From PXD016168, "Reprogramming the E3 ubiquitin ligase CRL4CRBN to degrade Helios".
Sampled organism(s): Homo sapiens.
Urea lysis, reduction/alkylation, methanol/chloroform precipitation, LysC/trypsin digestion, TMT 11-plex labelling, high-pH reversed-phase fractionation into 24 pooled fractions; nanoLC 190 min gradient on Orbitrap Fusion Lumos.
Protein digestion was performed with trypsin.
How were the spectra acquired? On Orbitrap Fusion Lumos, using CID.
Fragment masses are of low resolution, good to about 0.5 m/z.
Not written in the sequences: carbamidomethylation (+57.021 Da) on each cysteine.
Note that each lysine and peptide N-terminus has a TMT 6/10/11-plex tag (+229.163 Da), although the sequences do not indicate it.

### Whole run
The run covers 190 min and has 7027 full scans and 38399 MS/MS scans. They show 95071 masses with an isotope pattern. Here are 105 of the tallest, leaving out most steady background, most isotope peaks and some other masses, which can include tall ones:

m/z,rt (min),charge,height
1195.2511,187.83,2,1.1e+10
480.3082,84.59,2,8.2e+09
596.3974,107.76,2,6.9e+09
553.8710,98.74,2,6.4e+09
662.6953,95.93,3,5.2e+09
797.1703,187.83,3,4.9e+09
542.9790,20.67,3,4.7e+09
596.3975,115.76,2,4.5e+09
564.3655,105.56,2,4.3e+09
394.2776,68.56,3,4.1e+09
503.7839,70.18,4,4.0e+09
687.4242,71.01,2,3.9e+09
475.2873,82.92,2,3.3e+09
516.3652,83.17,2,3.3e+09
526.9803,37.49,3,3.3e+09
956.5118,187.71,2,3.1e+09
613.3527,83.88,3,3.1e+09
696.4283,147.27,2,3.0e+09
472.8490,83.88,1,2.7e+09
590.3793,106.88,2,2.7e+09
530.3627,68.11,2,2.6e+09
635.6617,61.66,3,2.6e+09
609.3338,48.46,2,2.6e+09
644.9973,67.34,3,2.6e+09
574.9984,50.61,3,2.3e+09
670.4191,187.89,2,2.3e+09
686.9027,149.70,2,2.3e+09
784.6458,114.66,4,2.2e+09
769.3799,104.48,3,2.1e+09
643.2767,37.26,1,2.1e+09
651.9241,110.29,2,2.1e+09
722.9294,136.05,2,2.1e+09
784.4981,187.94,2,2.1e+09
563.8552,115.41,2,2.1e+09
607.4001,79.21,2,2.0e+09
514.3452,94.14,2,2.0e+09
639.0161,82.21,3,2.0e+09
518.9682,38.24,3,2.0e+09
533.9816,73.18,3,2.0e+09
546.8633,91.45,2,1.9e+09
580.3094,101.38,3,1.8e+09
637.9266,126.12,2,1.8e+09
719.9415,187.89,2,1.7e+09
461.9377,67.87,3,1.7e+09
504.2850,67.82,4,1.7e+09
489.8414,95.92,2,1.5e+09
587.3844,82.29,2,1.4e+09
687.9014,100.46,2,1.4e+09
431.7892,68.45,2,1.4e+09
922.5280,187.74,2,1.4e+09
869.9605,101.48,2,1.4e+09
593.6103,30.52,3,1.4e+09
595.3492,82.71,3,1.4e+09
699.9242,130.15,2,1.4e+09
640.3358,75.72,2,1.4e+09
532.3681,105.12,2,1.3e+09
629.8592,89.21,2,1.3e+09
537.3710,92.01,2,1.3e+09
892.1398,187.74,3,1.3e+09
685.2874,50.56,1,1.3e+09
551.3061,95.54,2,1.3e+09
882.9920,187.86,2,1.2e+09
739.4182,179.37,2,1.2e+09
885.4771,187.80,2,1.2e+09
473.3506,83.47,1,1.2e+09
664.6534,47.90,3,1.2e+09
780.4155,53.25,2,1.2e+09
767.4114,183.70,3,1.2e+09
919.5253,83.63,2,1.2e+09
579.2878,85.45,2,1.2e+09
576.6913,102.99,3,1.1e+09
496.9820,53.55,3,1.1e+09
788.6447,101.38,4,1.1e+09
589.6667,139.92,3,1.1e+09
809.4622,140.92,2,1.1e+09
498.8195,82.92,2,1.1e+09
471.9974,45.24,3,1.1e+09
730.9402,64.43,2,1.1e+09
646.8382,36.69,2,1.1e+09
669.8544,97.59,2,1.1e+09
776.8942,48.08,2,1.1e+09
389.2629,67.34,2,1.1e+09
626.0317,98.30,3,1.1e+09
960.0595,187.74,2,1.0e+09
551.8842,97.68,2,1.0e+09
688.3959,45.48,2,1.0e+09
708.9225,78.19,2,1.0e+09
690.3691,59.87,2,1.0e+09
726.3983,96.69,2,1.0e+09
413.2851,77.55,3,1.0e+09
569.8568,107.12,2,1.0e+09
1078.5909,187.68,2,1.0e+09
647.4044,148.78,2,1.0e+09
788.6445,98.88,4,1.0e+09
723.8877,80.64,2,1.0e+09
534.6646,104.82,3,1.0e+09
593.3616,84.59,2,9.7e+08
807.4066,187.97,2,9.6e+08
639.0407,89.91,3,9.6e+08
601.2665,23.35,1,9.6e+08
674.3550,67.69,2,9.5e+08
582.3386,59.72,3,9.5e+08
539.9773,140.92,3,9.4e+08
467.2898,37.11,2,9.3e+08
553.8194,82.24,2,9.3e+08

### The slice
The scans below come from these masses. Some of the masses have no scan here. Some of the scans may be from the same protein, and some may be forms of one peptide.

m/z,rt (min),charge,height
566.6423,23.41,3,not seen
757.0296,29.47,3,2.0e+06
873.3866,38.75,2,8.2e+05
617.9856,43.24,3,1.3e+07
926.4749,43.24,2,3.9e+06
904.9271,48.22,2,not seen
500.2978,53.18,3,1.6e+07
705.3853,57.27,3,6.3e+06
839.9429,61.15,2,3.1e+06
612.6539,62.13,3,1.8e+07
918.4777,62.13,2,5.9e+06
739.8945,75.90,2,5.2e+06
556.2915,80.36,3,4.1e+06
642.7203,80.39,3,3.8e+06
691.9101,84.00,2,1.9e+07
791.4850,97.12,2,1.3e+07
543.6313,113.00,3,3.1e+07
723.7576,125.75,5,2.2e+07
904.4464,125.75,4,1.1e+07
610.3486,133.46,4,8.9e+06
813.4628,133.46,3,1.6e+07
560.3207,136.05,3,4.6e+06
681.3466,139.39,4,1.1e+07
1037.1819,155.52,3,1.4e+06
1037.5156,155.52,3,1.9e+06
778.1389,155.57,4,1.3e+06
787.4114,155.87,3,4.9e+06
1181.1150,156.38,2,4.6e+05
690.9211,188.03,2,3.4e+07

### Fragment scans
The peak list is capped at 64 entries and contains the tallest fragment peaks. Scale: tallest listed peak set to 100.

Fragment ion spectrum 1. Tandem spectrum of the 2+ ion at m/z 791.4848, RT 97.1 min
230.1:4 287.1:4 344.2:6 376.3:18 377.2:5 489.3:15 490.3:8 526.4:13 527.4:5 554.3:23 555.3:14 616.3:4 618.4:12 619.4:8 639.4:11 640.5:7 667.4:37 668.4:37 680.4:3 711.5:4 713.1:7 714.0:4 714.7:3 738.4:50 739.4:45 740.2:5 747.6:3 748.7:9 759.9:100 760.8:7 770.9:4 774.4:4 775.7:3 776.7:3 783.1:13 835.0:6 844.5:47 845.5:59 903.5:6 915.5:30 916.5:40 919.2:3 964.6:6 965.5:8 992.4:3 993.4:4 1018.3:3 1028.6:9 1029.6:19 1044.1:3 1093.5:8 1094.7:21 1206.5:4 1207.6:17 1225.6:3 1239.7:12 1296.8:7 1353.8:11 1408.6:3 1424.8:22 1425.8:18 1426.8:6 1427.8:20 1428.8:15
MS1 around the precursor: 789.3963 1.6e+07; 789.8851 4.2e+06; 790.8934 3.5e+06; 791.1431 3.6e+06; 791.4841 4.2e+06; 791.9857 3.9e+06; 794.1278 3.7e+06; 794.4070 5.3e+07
Candidates, best first:
1. GGPILAPEEIK 99%
Protein: Protein ECT2 (ECT2, Q9H8V3)
Annotation:
* 738.4 = b6
* 844.5 = y5
* 667.4 = b5
* 915.5 = y6
* 554.3 = b4
* 376.3 = y1
* 489.3 = y2
* 526.4 = a4
* 618.4 = y3
* 639.4 = a5 or y10-H2O 2+
* 1028.6 = y7
* 1093.5 = b9
* 344.2 = b2
* 964.6 = b8
* 377.2 = y1 isotope
* 287.1 = b1
* 1206.5 = b10
* 747.6 = y4

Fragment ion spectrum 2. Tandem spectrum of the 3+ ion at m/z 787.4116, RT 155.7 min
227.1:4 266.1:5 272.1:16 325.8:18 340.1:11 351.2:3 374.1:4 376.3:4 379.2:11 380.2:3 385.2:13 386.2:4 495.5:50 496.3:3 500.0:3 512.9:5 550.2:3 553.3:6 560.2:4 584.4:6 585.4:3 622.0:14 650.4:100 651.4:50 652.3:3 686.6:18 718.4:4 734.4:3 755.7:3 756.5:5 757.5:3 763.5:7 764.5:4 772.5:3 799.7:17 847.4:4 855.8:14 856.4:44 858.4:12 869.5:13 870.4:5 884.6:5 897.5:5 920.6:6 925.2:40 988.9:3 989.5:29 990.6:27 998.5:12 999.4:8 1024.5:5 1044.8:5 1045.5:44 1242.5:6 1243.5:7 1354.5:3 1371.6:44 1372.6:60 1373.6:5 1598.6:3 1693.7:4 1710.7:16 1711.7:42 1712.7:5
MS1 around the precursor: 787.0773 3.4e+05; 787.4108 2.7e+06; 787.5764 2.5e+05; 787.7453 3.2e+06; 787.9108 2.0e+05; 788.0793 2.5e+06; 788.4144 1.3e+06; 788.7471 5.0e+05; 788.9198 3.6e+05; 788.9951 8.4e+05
Candidates, best first:
1. GPSIGDIEDEEPELPPAIPR 99%
Protein: Mitogen-activated protein kinase kinase kinase kinase 1 (MAP4K1, Q92918)
Annotation:
* 650.4 = y6
* 651.4 = y6 isotope
* 495.5 = y9 2+
* 1371.6 = b11
* 989.5 = y9
* 325.8 = y6 2+
* 686.6 = b11 2+
* 799.7 = b13 2+
* 272.1 = y2
* 1710.7 = b14
* 622.0 = b10 2+
* 855.8 = b14 2+
* 385.2 = y3
* 869.5 = b7
* 998.5 = b8
* 999.4 = b8 isotope
* 763.5 = y7
* 1242.5 = b10
* 584.4 = b4
* 553.3 = y5
* 870.4 = b7 isotope
* 756.5 = b6
* 386.2 = y3 isotope
* 585.4 = b4 isotope

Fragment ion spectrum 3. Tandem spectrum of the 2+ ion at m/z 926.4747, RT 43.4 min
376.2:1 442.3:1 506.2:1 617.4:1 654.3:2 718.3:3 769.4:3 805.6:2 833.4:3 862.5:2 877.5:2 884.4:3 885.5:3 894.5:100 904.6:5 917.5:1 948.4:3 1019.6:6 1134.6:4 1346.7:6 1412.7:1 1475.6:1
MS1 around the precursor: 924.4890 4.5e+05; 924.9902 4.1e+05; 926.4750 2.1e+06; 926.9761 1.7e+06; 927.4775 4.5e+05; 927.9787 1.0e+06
Candidates, best first:
1. M[Oxidation]EPDDDVSTLQK 99%
Protein: Mitogen-activated protein kinase kinase kinase kinase 1 (MAP4K1, Q92918)
Annotation:
* 1019.6 = y7
* 1346.7 = y10
* 904.6 = y6
* 833.4 = b5
* 718.3 = b4
* 948.4 = b6
* 805.6 = y5
* 506.2 = b2
* 376.2 = y1
* 617.4 = y3

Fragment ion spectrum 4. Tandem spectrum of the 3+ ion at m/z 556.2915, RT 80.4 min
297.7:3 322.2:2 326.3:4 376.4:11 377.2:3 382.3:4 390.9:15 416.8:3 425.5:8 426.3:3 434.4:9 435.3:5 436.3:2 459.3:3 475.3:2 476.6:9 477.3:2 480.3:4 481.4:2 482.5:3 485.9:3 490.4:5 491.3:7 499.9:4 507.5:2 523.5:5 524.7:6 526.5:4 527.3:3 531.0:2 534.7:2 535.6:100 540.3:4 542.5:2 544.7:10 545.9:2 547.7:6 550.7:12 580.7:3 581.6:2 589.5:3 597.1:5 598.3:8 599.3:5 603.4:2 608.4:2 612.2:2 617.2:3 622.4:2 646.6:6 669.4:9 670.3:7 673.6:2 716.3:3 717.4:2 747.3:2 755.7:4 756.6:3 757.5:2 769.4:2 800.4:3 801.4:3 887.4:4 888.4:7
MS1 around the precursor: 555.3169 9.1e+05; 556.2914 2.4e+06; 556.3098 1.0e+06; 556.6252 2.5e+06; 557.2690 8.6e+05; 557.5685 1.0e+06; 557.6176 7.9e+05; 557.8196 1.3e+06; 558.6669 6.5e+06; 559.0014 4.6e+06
Candidates, best first:
1. IHNGESMAYLFR 99%
Protein: Phosphoribosyl pyrophosphate synthase-associated protein 1 (PRPSAP1, Q14558)
Annotation:
* 535.6 = b8 2+
* 390.9 = b5 2+
* 550.7 = precursor-H2O 3+
* 669.4 = y5
* 434.4 = b6 2+
* 598.3 = y4
* 887.4 = y7
* 480.3 = b2
* 800.4 = y6
* 481.4 = b2 isotope

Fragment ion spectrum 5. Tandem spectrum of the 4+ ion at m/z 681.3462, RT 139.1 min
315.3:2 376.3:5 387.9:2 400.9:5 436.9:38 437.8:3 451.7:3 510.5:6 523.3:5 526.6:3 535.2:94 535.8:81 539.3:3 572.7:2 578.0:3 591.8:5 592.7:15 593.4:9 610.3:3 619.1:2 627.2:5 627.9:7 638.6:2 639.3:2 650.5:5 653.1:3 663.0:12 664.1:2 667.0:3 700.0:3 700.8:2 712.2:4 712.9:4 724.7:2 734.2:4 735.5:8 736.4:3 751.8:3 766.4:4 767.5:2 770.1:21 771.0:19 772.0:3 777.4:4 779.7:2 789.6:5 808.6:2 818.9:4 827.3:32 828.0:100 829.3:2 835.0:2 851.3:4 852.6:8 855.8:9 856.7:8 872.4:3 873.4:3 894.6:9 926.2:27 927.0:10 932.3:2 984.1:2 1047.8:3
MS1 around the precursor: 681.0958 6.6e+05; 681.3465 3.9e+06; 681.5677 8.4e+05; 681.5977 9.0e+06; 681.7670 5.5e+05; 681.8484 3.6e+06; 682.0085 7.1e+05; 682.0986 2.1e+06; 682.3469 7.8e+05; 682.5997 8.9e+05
Candidates, best first:
1. RNEQDFYAAVDDFRNEFK 99%
Protein: Protein ECT2 (ECT2, Q9H8V3)
Annotation:
* 535.2 = y6 2+
* 436.9 = b5 2+
* 827.3 = b12 2+
* 926.2 = y13 2+
* 770.1 = b11 2+
* 592.7 = y7 2+
* 663.0 = b9 2+
* 735.5 = y10 2+
* 852.6 = y12 2+
* 376.3 = y1
* 523.3 = y2
* 766.4 = y4
* 700.0 = y9 2+
* 872.4 = b5
* 767.5 = y4 isotope

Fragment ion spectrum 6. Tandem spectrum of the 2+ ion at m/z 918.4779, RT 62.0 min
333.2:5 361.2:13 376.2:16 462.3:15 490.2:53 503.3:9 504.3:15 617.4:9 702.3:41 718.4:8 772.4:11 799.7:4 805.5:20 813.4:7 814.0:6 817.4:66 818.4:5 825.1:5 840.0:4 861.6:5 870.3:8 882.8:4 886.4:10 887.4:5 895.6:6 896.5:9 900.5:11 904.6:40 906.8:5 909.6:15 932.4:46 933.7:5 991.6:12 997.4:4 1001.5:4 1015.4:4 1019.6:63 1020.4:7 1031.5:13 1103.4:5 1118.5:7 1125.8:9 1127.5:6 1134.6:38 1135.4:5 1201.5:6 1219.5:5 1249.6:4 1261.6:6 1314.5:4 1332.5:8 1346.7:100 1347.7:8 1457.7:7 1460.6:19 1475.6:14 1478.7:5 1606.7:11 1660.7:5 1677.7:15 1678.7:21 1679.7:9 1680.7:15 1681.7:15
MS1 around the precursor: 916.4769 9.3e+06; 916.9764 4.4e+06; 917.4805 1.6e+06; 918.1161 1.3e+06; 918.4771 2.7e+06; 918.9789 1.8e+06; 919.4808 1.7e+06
Against scan 3, this peptide measures about 15.99 Da lighter. Shared peaks include scan 3's y1, y3, y5, y6, y7 and y10. Moved by the same mass: scan 3's b2 to 490.2, b4 to 702.3, b5 to 817.4, b6 to 932.4.
Candidates, best first:
1. MEPDDDVSTLQK 99%
Protein: Mitogen-activated protein kinase kinase kinase kinase 1 (MAP4K1, Q92918)
Annotation:
* 1346.7 = y10
* 817.4 = b5
* 1019.6 = y7
* 490.2 = b2
* 932.4 = b6
* 702.3 = b4
* 904.6 = y6
* 1134.6 = y8
* 805.5 = y5
* 1460.6 = b11
* 376.2 = y1
* 504.3 = y2
* 909.6 = precursor-H2O 2+
* 462.3 = a2
* 1475.6 = y11
* 1031.5 = b7
* 361.2 = b1
* 617.4 = y3
* 718.4 = y4
* 1347.7 = y10 isotope
* 1332.5 = b10
* 1020.4 = y7 isotope
* 1457.7 = y11-H2O
* 1118.5 = b8
* 1201.5 = b9-H2O
* 1135.4 = y8 isotope
* 818.4 = b5 isotope
* 1219.5 = b9
* 333.2 = a1
* 1314.5 = b10-H2O
* 1249.6 = y9
* 1001.5 = y7-H2O

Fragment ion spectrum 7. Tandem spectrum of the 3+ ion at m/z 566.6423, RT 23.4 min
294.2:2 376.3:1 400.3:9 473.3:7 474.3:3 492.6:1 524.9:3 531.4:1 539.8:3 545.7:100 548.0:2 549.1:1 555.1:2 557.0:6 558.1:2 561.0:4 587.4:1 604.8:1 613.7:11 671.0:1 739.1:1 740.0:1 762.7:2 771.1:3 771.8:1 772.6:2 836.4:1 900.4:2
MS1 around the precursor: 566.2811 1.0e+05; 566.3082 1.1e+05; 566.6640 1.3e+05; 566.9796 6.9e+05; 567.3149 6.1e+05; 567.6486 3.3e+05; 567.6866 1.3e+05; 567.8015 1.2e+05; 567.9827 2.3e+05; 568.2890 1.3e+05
Candidates, best first: not identified

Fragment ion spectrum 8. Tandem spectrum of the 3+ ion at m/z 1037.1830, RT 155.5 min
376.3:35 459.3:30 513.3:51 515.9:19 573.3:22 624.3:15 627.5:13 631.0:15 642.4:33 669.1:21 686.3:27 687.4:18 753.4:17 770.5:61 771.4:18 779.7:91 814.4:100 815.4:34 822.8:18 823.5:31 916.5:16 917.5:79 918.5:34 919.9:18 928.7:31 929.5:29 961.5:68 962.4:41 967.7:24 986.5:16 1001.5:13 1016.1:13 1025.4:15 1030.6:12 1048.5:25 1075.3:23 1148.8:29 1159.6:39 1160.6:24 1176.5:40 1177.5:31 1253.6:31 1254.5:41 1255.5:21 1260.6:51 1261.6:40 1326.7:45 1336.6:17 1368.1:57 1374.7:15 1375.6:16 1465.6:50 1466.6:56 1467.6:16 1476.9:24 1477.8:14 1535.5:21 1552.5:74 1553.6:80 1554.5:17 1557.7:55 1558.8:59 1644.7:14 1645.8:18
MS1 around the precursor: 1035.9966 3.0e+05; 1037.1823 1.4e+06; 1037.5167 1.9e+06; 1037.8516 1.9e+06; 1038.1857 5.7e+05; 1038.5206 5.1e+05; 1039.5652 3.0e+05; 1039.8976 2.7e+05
Candidates, best first:
1. NDNLQFSQCESPSLTELFQEHK 99%
Protein: Isoform 2 of HBS1-like protein (HBS1L, Q9Y450-2)
Annotation:
* 814.4 = b5
* 779.7 = y11 2+
* 1553.6 = b11 isotope
* 917.5 = y5
* 1552.5 = b11
* 961.5 = b6
* 770.5 = y4
* 1558.8 = y11 isotope
* 1368.1 = b21 2+
* 1466.6 = b10 isotope
* 1557.7 = y11
* 513.3 = y2
* 1260.6 = y8
* 1465.6 = b10
* 962.4 = b6 isotope
* 1261.6 = y8 isotope
* 1176.5 = b8
* 1159.6 = y7
* 376.3 = y1
* 815.4 = b5 isotope
* 918.5 = y5 isotope
* 642.4 = y3
* 1177.5 = b8 isotope
* 459.3 = b2
* 1148.8 = y17 2+
* 686.3 = b4
* 1048.5 = b7
* 1160.6 = y7 isotope
* 967.7 = y14 2+
* 1075.3 = y16 2+
* 573.3 = b3
* 515.9 = y6 2+
* 822.8 = y12 2+
* 771.4 = y4 isotope
* 1336.6 = b9
* 753.4 = y4-NH3
* 916.5 = b14-H2O 2+
* 624.3 = y3-H2O
* 631.0 = y8 2+
* 1374.7 = y21-H2O 2+
* 1644.7 = y12
* 1030.6 = y6

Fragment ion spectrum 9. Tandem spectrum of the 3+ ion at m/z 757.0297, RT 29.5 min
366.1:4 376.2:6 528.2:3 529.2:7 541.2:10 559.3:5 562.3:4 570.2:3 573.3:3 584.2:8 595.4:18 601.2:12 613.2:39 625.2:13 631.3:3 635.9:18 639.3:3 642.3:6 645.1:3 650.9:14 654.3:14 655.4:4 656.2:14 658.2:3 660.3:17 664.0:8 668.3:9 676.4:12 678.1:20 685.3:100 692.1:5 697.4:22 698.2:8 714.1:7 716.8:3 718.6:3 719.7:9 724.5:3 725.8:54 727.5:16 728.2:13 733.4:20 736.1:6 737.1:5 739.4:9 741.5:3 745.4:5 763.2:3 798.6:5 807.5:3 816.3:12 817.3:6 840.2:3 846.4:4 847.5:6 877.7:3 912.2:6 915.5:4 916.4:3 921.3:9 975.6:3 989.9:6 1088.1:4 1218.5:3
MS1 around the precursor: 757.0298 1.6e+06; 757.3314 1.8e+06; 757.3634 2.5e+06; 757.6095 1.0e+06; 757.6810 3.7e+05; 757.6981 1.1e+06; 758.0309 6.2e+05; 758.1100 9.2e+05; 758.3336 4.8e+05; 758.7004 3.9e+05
Candidates, best first:
1. ITDQEASENHVAATGSHLC 99%
Protein: Ribonucleases P/MRP protein subunit POP1 (POP1, Q99575)
Annotation:
* 678.1 = b10 2+
* 660.3 = b17 3+
* 727.5 = y14 2+ or b11 2+
* 656.2 = y6-H2O
* 816.3 = y8
* 541.2 = b3-H2O
* 921.3 = b16 2+
* 584.2 = y11 2+
* 817.3 = y8 isotope
* 559.3 = b3
* 745.4 = y7
* 915.5 = y9
* 877.7 = b15 2+
* 573.3 = y5

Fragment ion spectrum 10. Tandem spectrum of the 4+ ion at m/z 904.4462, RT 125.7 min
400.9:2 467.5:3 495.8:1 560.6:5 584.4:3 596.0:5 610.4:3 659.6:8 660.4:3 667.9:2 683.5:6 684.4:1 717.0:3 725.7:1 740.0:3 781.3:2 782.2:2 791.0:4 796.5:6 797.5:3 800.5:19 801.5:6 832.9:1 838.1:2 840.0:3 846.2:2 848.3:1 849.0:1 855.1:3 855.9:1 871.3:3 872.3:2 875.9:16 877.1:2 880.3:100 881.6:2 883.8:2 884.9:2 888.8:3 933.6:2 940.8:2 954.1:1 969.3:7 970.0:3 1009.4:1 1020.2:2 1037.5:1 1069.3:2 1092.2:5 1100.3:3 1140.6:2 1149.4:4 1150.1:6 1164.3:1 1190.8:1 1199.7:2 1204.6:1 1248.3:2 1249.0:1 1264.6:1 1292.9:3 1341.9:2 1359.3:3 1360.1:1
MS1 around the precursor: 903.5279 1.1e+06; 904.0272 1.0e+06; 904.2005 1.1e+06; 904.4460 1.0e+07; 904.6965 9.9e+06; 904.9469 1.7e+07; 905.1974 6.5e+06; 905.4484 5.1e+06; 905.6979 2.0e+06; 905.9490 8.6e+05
Candidates, best first:
1. LGLAVIHGEAQCTELDMDDGRHS[Phospho]PPMVK 95%
Protein: Phosphoribosyl pyrophosphate synthase-associated protein 1 (PRPSAP1, Q14558)
Annotation:
* 880.3 = precursor-H3PO4 4+
* 800.5 = y5
* 875.9 = y20 3+
* 659.6 = y9 2+
* 801.5 = y5 isotope
* 683.5 = b5
* 796.5 = b6
* 596.0 = b10 2+
* 1092.2 = b18 2+
* 855.1 = b14 2+
* 840.0 = y12 2+
* 717.0 = y10 2+
* 740.0 = b12 2+
* 797.5 = b6 isotope
* 467.5 = b7 2+
* 1359.3 = b23-H3PO4 2+
* 584.4 = b4
* 610.4 = y9-H3PO4 2+
* 1341.9 = y21 2+
* 1020.2 = y16-H3PO4 2+
* 400.9 = y5 2+
* 667.9 = y10-H3PO4 2+
* 684.4 = b5 isotope

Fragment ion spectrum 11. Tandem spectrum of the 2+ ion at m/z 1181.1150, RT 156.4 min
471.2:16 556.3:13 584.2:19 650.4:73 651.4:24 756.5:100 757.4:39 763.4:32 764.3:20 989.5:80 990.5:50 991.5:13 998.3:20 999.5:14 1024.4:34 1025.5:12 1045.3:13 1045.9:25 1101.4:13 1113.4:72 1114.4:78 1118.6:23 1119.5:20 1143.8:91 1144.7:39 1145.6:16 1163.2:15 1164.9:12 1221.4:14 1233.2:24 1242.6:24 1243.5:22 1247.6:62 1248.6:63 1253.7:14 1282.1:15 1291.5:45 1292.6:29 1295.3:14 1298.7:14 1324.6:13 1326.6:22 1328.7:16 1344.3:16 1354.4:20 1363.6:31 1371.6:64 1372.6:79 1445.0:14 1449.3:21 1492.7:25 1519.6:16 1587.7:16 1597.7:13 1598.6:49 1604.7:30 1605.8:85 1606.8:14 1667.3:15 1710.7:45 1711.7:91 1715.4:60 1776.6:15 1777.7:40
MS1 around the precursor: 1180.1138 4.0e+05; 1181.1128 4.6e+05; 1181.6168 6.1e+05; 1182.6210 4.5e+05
Candidates, best first:
1. GPSIGDIEDEEPELPPAIPR selected as M+1 90%
Protein: Mitogen-activated protein kinase kinase kinase kinase 1 (MAP4K1, Q92918)
Annotation:
* 756.5 = b6
* 989.5 = y9
* 650.4 = y6
* 1113.4 = b9
* 1371.6 = b11
* 1247.6 = y11
* 990.5 = y9 isotope
* 1710.7 = b14
* 757.4 = b6 isotope
* 763.4 = y7
* 1604.7 = y14
* 1242.6 = b10
* 651.4 = y6 isotope
* 1118.6 = y10
* 1243.5 = b10 isotope
* 998.3 = b8
* 764.3 = y7 isotope
* 584.2 = b4
* 471.2 = b3
* 1587.7 = y14-NH3
* 1776.6 = y16
* 999.5 = b8 isotope
* 556.3 = a4
* 1597.7 = b13

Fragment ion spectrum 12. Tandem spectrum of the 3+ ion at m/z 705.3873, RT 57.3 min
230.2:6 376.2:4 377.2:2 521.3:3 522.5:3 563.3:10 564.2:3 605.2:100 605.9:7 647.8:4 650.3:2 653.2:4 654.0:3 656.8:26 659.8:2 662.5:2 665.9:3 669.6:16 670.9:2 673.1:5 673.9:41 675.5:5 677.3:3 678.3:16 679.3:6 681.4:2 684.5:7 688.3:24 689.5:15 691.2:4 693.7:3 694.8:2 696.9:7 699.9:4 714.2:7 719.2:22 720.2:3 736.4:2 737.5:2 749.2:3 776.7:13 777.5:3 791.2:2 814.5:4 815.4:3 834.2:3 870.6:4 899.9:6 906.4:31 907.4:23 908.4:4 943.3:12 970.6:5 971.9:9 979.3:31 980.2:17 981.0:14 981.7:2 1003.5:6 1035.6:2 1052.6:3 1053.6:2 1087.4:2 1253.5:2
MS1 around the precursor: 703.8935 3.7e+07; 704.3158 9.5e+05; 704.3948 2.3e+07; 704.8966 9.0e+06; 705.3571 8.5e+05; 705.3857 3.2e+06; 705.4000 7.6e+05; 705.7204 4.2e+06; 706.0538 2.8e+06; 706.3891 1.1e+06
Candidates, best first:
1. SMDDIDYKPTNK 99%
Protein: DENN domain-containing protein 1B (DENND1B, Q6P3S1)
Annotation:
* 605.2 = y6 2+
* 906.4 = b6
* 688.3 = y4
* 719.2 = y8 2+
* 678.3 = b4
* 776.7 = y9 2+
* 563.3 = b3
* 679.3 = b4 isotope
* 376.2 = y1
* 564.2 = b3 isotope
* 834.2 = y10 2+
* 662.5 = y7 2+

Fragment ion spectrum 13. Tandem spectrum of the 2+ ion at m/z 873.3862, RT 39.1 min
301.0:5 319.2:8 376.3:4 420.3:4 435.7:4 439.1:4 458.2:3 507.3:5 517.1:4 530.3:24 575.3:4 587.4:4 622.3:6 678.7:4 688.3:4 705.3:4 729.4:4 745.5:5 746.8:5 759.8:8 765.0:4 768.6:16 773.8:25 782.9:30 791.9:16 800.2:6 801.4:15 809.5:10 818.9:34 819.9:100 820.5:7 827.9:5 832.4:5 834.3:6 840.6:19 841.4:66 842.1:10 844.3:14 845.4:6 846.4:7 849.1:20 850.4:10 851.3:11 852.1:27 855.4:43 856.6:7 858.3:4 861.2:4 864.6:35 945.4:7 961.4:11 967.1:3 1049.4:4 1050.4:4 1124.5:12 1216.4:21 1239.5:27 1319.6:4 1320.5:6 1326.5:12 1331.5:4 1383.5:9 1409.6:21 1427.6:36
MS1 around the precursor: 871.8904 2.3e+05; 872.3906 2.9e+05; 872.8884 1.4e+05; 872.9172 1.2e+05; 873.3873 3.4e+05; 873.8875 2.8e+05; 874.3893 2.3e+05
Candidates, best first:
1. NADGTICYDSTHY 99%
Protein: Aldo-keto reductase family 1 member A1 (AKR1A1, P14550)
Annotation:
* 1427.6 = b11
* 864.6 = precursor-H2O 2+
* 782.9 = b12 2+
* 1239.5 = b9
* 530.3 = b3
* 1216.4 = y10
* 1409.6 = b11-H2O
* 801.4 = b6
* 1326.5 = b10
* 1124.5 = b8
* 961.4 = b7
* 319.2 = y2
* 945.4 = y7
* 622.3 = y5
* 301.0 = y2-H2O
* 507.3 = y4
* 1331.5 = y11
* 688.3 = b5

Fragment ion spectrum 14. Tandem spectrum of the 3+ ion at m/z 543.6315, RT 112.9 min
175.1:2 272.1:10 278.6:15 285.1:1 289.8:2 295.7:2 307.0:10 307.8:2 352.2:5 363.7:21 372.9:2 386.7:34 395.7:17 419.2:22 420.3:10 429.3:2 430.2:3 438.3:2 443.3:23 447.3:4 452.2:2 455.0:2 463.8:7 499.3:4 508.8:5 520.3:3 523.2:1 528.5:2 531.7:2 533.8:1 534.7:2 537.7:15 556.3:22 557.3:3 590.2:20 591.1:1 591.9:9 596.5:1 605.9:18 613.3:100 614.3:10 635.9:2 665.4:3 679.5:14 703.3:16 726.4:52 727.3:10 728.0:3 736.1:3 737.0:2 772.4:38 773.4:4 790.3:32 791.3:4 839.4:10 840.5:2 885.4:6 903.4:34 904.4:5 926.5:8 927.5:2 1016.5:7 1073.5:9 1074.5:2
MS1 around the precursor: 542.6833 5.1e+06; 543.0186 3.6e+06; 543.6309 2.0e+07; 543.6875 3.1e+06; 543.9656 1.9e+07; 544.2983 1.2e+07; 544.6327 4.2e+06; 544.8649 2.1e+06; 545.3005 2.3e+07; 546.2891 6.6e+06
Candidates, best first:
1. EACLSILGHFPR 99%
Protein: Ribonucleases P/MRP protein subunit POP1 (POP1, Q99575)
Annotation:
* 613.3 = y5
* 726.4 = y6
* 772.4 = b5-H2O
* 903.4 = b6
* 790.3 = b5
* 443.3 = b6-H2O 2+
* 419.2 = y3
* 556.3 = y4
* 363.7 = y6 2+
* 590.2 = b3
* 605.9 = b9 2+
* 395.7 = b5 2+
* 703.3 = b4
* 278.6 = y4 2+
* 679.5 = b10 2+
* 839.4 = y7
* 614.3 = y5 isotope
* 307.0 = y5 2+
* 272.1 = y2
* 727.3 = y6 isotope
* 1073.5 = b8
* 926.5 = y8
* 1016.5 = b7
* 463.8 = y8 2+
* 885.4 = b6-H2O
* 904.4 = b6 isotope
* 508.8 = b7 2+
* 773.4 = b5-H2O isotope
* 791.3 = b5 isotope
* 430.2 = b2
* 728.0 = b11 2+
* 557.3 = y4 isotope
* 520.3 = y9 2+
* 452.2 = b6 2+
* 927.5 = y8 isotope
* 1074.5 = b8 isotope
* 175.1 = y1
* 840.5 = y7 isotope
* 591.1 = b3 isotope

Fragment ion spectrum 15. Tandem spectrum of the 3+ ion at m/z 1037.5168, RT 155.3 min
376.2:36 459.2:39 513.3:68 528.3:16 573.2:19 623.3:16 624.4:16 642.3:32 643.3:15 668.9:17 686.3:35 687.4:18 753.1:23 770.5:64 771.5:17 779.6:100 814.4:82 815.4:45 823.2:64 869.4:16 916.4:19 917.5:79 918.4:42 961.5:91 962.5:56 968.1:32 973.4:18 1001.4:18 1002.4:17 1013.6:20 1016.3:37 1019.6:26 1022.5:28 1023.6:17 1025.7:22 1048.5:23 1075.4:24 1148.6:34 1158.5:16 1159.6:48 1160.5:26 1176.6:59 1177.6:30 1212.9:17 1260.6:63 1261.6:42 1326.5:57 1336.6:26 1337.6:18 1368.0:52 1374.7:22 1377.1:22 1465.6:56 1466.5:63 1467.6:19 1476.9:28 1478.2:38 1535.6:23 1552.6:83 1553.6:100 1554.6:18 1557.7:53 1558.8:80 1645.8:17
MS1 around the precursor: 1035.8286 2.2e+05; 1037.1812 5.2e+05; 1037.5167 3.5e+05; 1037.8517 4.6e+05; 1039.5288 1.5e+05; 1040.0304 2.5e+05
Candidates, best first:
1. NDNLQFSQCESPSLTELFQEHK selected as M+1 98%
Protein: Isoform 2 of HBS1-like protein (HBS1L, Q9Y450-2)
Annotation:
* 779.6 = y11 2+
* 1553.6 = b11 isotope
* 961.5 = b6
* 1552.6 = b11
* 814.4 = b5
* 917.5 = y5
* 513.3 = y2
* 770.5 = y4
* 823.2 = y12 2+
* 1260.6 = y8
* 1466.5 = b10 isotope
* 1176.6 = b8
* 1326.5 = y20 2+
* 962.5 = b6 isotope
* 1465.6 = b10
* 1557.7 = y11
* 1368.0 = b21 2+
* 1159.6 = y7
* 815.4 = b5 isotope
* 1261.6 = y8 isotope
* 918.4 = y5 isotope
* 459.2 = b2
* 376.2 = y1
* 686.3 = b4
* 1148.6 = y17 2+
* 642.3 = y3
* 1177.6 = b8 isotope
* 1022.5 = y15-H2O 2+
* 1336.6 = b9
* 1160.5 = y7 isotope
* 1075.4 = y16 2+
* 1048.5 = b7
* 1374.7 = y21-H2O 2+
* 1013.6 = y6-NH3
* 573.2 = b3
* 916.4 = b14-H2O 2+
* 1337.6 = b9 isotope
* 687.4 = b4 isotope
* 771.5 = y4 isotope
* 1212.9 = y18 2+
* 668.9 = b9 2+
* 1158.5 = b8-H2O
* 869.4 = b13 2+
* 643.3 = y3 isotope

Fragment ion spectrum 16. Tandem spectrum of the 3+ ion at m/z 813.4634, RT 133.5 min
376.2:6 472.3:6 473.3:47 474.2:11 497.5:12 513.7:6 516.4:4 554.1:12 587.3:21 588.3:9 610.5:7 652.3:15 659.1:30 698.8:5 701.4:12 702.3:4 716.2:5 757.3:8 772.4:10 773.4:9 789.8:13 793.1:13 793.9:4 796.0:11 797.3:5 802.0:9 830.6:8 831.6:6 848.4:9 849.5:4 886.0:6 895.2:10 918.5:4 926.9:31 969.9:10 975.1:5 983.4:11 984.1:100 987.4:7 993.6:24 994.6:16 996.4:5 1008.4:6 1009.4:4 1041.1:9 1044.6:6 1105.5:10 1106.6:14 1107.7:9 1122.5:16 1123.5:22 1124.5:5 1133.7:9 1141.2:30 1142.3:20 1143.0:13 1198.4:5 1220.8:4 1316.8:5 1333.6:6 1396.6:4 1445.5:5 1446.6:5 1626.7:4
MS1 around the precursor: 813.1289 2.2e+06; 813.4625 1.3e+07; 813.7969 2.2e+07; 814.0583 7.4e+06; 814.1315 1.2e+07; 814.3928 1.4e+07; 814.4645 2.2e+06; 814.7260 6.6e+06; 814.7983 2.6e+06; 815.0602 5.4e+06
Candidates, best first:
1. ELDNFCNPIIYKPK 99%
Protein: Heat shock 70 kDa protein 4L (HSPA4L, O95757)
Annotation:
* 984.1 = y12 2+
* 473.3 = y2
* 926.9 = y11 2+
* 659.1 = y7 2+
* 993.6 = y4
* 587.3 = b3
* 994.6 = y4 isotope
* 1122.5 = b7
* 1106.6 = y5
* 554.1 = y5 2+
* 701.4 = b4
* 497.5 = y4 2+
* 474.2 = y2 isotope
* 796.0 = y9 2+ or b11-H2O 2+
* 983.4 = b12 2+
* 588.3 = b3 isotope
* 1041.1 = y13 2+
* 848.4 = b5
* 1107.7 = y5 isotope
* 830.6 = y3
* 376.2 = y1
* 472.3 = b2
* 1008.4 = b6
* 1316.8 = y7
* 716.2 = y8 2+
* 849.5 = b5 isotope
* 1009.4 = b6 isotope
* 702.3 = b4 isotope

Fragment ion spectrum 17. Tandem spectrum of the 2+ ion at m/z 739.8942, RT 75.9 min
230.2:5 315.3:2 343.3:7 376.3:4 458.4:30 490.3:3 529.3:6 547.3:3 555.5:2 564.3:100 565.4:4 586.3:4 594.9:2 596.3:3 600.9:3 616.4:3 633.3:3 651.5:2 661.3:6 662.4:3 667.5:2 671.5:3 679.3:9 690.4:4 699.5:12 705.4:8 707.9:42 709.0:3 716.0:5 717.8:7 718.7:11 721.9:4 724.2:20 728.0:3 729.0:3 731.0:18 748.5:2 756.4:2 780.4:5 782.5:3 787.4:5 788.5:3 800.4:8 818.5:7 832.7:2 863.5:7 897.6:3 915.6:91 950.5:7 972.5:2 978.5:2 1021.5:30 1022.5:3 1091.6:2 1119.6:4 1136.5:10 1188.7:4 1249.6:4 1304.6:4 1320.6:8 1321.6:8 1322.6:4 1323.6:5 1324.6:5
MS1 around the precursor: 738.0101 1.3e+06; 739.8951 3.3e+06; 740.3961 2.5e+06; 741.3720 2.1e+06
Candidates, best first:
1. LDAGLTN[Deamidated]GFGGAR 99%
Protein: Bromodomain-containing protein 1 (BRD1, O95696)
Annotation:
* 564.3 = y6
* 915.6 = b7
* 1021.5 = y11
* 458.4 = b2
* 731.0 = precursor-H2O 2+
* 699.5 = b5
* 1136.5 = y12
* 679.3 = y7
* 800.4 = b6
* 950.5 = y10
* 343.3 = b1
* 529.3 = b3
* 661.3 = y7-H2O
* 780.4 = y8
* 586.3 = b4
* 1304.6 = b12
* 565.4 = y6 isotope
* 671.5 = a5
* 1022.5 = y11 isotope
* 490.3 = y5-NH3
* 897.6 = b7-H2O
* 547.3 = y6-NH3
* 782.5 = b6-H2O
* 315.3 = a1
* 972.5 = b8
* 1091.6 = a9

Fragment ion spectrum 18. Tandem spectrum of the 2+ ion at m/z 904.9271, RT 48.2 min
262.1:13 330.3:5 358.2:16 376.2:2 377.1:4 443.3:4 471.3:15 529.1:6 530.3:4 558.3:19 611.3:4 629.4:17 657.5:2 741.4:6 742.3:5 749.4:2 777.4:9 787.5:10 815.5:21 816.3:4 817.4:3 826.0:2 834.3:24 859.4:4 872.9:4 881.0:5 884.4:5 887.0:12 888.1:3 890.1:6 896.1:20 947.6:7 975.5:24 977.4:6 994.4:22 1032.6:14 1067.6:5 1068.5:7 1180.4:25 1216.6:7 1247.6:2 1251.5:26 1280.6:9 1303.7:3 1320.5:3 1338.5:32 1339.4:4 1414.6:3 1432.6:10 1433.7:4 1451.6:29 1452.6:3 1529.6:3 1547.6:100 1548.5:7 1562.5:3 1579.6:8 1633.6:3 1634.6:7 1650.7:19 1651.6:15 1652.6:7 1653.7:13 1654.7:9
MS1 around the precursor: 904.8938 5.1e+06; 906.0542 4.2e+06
Candidates, best first:
1. QLSAWCGPSSEDSR 99%
Protein: Ribonucleases P/MRP protein subunit POP1 (POP1, Q99575)
Annotation:
* 1547.6 = b12
* 1338.5 = y12
* 1451.6 = y13
* 1251.5 = y11
* 1180.4 = y10
* 834.3 = y8
* 975.5 = b6
* 994.4 = y9
* 815.5 = b5
* 896.1 = precursor-H2O 2+
* 558.3 = b3
* 629.4 = b4
* 358.2 = b1
* 471.3 = b2
* 1032.6 = b7
* 262.1 = y2
* 1432.6 = b11
* 787.5 = a5
* 777.4 = y7
* 947.6 = a6
* 1634.6 = b13
* 1548.5 = b12 isotope
* 1216.6 = b9
* 977.4 = y9-NH3
* 330.3 = a1
* 377.1 = y3
* 443.3 = a2
* 611.3 = b4-H2O
* 1339.4 = y12 isotope
* 1303.7 = b10
* 1452.6 = y13 isotope
* 1529.6 = b12-H2O
* 1414.6 = b11-H2O
* 1320.5 = y12-H2O

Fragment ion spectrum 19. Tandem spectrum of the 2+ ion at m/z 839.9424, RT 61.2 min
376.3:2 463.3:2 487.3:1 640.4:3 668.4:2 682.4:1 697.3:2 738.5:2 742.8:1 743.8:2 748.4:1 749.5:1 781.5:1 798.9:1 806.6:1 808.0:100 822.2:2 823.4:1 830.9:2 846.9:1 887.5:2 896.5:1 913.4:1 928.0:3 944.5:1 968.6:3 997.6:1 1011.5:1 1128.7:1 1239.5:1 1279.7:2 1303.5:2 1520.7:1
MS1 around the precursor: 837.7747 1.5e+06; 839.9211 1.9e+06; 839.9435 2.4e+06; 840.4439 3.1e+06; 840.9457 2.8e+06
Candidates, best first:
1. AGETM[Oxidation]YLYEK 90%
Protein: Protein ECT2 (ECT2, Q9H8V3)
Annotation:
* 376.3 = y1
* 830.9 = precursor-H2O 2+
* 668.4 = y3
* 781.5 = y4
* 1011.5 = b7

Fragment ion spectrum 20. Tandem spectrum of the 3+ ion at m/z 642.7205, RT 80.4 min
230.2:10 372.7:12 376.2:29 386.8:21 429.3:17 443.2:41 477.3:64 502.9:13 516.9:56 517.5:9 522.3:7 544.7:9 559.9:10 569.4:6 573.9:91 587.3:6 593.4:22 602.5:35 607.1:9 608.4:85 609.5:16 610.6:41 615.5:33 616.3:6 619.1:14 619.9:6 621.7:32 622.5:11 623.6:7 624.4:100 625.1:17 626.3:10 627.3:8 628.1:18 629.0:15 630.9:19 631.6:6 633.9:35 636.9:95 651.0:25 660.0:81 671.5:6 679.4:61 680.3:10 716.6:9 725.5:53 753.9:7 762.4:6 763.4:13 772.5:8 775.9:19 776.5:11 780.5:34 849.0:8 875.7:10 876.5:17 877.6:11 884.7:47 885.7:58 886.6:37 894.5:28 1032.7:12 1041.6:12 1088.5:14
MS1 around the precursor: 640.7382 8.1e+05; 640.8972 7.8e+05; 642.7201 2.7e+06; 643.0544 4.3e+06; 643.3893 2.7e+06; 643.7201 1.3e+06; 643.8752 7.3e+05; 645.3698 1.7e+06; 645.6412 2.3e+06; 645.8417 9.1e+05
Candidates, best first:
1. KGGALFNTAMTK 99%
Protein: DENN domain-containing protein 1B (DENND1B, Q6P3S1)
Annotation:
* 624.4 = b8 2+
* 636.9 = precursor-H2O 3+
* 573.9 = b7 2+
* 608.4 = y3
* 660.0 = b9 2+
* 477.3 = y2
* 679.4 = y4
* 885.7 = b5
* 516.9 = b6 2+
* 725.5 = b10 2+
* 443.2 = b5 2+
* 886.6 = b5 isotope
* 780.5 = y5
* 615.5 = b8-H2O 2+
* 376.2 = y1
* 894.5 = y6
* 651.0 = b9-H2O 2+
* 386.8 = b4 2+
* 775.9 = b11 2+
* 876.5 = y6-H2O
* 609.5 = y3 isotope
* 763.4 = y5-NH3
* 1041.6 = y7
* 1032.7 = b6
* 877.6 = y6-H2O isotope
* 680.3 = y4 isotope
* 716.6 = b10-H2O 2+
* 772.5 = b4
* 762.4 = y5-H2O

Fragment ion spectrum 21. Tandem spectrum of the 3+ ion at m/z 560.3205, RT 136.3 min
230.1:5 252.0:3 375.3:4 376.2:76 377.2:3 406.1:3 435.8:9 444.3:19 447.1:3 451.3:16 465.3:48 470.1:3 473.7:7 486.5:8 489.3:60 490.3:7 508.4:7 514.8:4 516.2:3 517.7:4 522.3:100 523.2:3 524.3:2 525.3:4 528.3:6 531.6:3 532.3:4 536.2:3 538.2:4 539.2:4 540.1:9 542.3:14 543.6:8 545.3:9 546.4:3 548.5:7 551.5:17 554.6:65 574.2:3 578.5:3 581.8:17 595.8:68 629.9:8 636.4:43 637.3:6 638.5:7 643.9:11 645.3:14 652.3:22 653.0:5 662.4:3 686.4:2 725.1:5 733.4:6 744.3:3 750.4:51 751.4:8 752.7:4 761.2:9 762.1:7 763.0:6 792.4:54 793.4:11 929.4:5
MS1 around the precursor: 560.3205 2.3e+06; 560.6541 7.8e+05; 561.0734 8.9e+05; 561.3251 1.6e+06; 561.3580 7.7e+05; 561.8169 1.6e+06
Candidates, best first:
1. WSAAFHNFIK 99%
Protein: Mitogen-activated protein kinase kinase kinase kinase 1 (MAP4K1, Q92918)
Annotation:
* 522.3 = b7 2+
* 376.2 = y1
* 595.8 = b8 2+
* 554.6 = precursor-H2O 3+
* 489.3 = y2
* 792.4 = b5
* 750.4 = y4
* 465.3 = b6 2+
* 636.4 = y3
* 652.3 = b9 2+
* 444.3 = y5 2+
* 645.3 = b4
* 793.4 = b5 isotope
* 751.4 = y4 isotope
* 490.3 = y2 isotope
* 733.4 = y4-NH3
* 637.3 = y3 isotope
* 929.4 = b6
* 377.2 = y1 isotope
* 574.2 = b3

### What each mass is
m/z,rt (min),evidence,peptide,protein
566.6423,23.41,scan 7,unknown,-
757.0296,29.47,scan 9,ITDQEASENHVAATGSHLC,POP1
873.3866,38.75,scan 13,NADGTICYDSTHY,AKR1A1
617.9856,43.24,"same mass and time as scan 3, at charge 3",M[Oxidation]EPDDDVSTLQK,MAP4K1
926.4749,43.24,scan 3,M[Oxidation]EPDDDVSTLQK,MAP4K1
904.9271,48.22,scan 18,QLSAWCGPSSEDSR,POP1
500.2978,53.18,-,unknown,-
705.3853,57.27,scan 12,SMDDIDYKPTNK,DENND1B
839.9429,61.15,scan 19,AGETM[Oxidation]YLYEK,ECT2
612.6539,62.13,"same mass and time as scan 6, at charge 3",MEPDDDVSTLQK,MAP4K1
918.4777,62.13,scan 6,MEPDDDVSTLQK,MAP4K1
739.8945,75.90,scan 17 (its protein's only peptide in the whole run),LDAGLTN[Deamidated]GFGGAR,BRD1 (rests on one peptide)
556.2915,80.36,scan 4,IHNGESMAYLFR,PRPSAP1
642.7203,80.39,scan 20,KGGALFNTAMTK,DENND1B
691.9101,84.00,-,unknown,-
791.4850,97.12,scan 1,GGPILAPEEIK,ECT2
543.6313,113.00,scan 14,EACLSILGHFPR,POP1
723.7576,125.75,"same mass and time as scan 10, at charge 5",LGLAVIHGEAQCTELDMDDGRHS[Phospho]PPMVK,PRPSAP1
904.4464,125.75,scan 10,LGLAVIHGEAQCTELDMDDGRHS[Phospho]PPMVK,PRPSAP1
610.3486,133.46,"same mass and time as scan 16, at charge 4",ELDNFCNPIIYKPK,HSPA4L
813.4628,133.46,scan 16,ELDNFCNPIIYKPK,HSPA4L
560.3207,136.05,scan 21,WSAAFHNFIK,MAP4K1
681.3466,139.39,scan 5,RNEQDFYAAVDDFRNEFK,ECT2
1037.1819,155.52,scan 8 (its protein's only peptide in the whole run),NDNLQFSQCESPSLTELFQEHK,HBS1L (rests on one peptide)
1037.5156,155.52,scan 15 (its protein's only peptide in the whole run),NDNLQFSQCESPSLTELFQEHK selected as M+1,HBS1L (rests on one peptide)
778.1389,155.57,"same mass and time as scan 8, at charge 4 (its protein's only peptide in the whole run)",NDNLQFSQCESPSLTELFQEHK,HBS1L (rests on one peptide)
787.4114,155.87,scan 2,GPSIGDIEDEEPELPPAIPR,MAP4K1
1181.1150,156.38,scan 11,GPSIGDIEDEEPELPPAIPR selected as M+1,MAP4K1
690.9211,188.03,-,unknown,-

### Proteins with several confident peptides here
- Scans 1, 5 and 19: 3 peptides of Protein ECT2 (ECT2, Q9H8V3). These scans cover residues 250-267, 347-356 and 489-499 of its 914 residues.
- Scans 2, 3, 6, 11 and 21: 3 peptides of Mitogen-activated protein kinase kinase kinase kinase 1 (MAP4K1, Q92918). These scans cover residues 50-61, 243-252 and 297-316 of its 833 residues.
- Scans 4 and 10: 2 peptides of Phosphoribosyl pyrophosphate synthase-associated protein 1 (PRPSAP1, Q14558). These scans cover residues 193-220 and 339-350 of its 356 residues.
- Scans 9, 14 and 18: 3 peptides of Ribonucleases P/MRP protein subunit POP1 (POP1, Q99575). These scans cover residues 786-804, 814-827 and 843-854 of its 1024 residues.
- Scans 12 and 20: 2 peptides of DENN domain-containing protein 1B (DENND1B, Q6P3S1). These scans cover residues 428-439 and 596-607 of its 775 residues.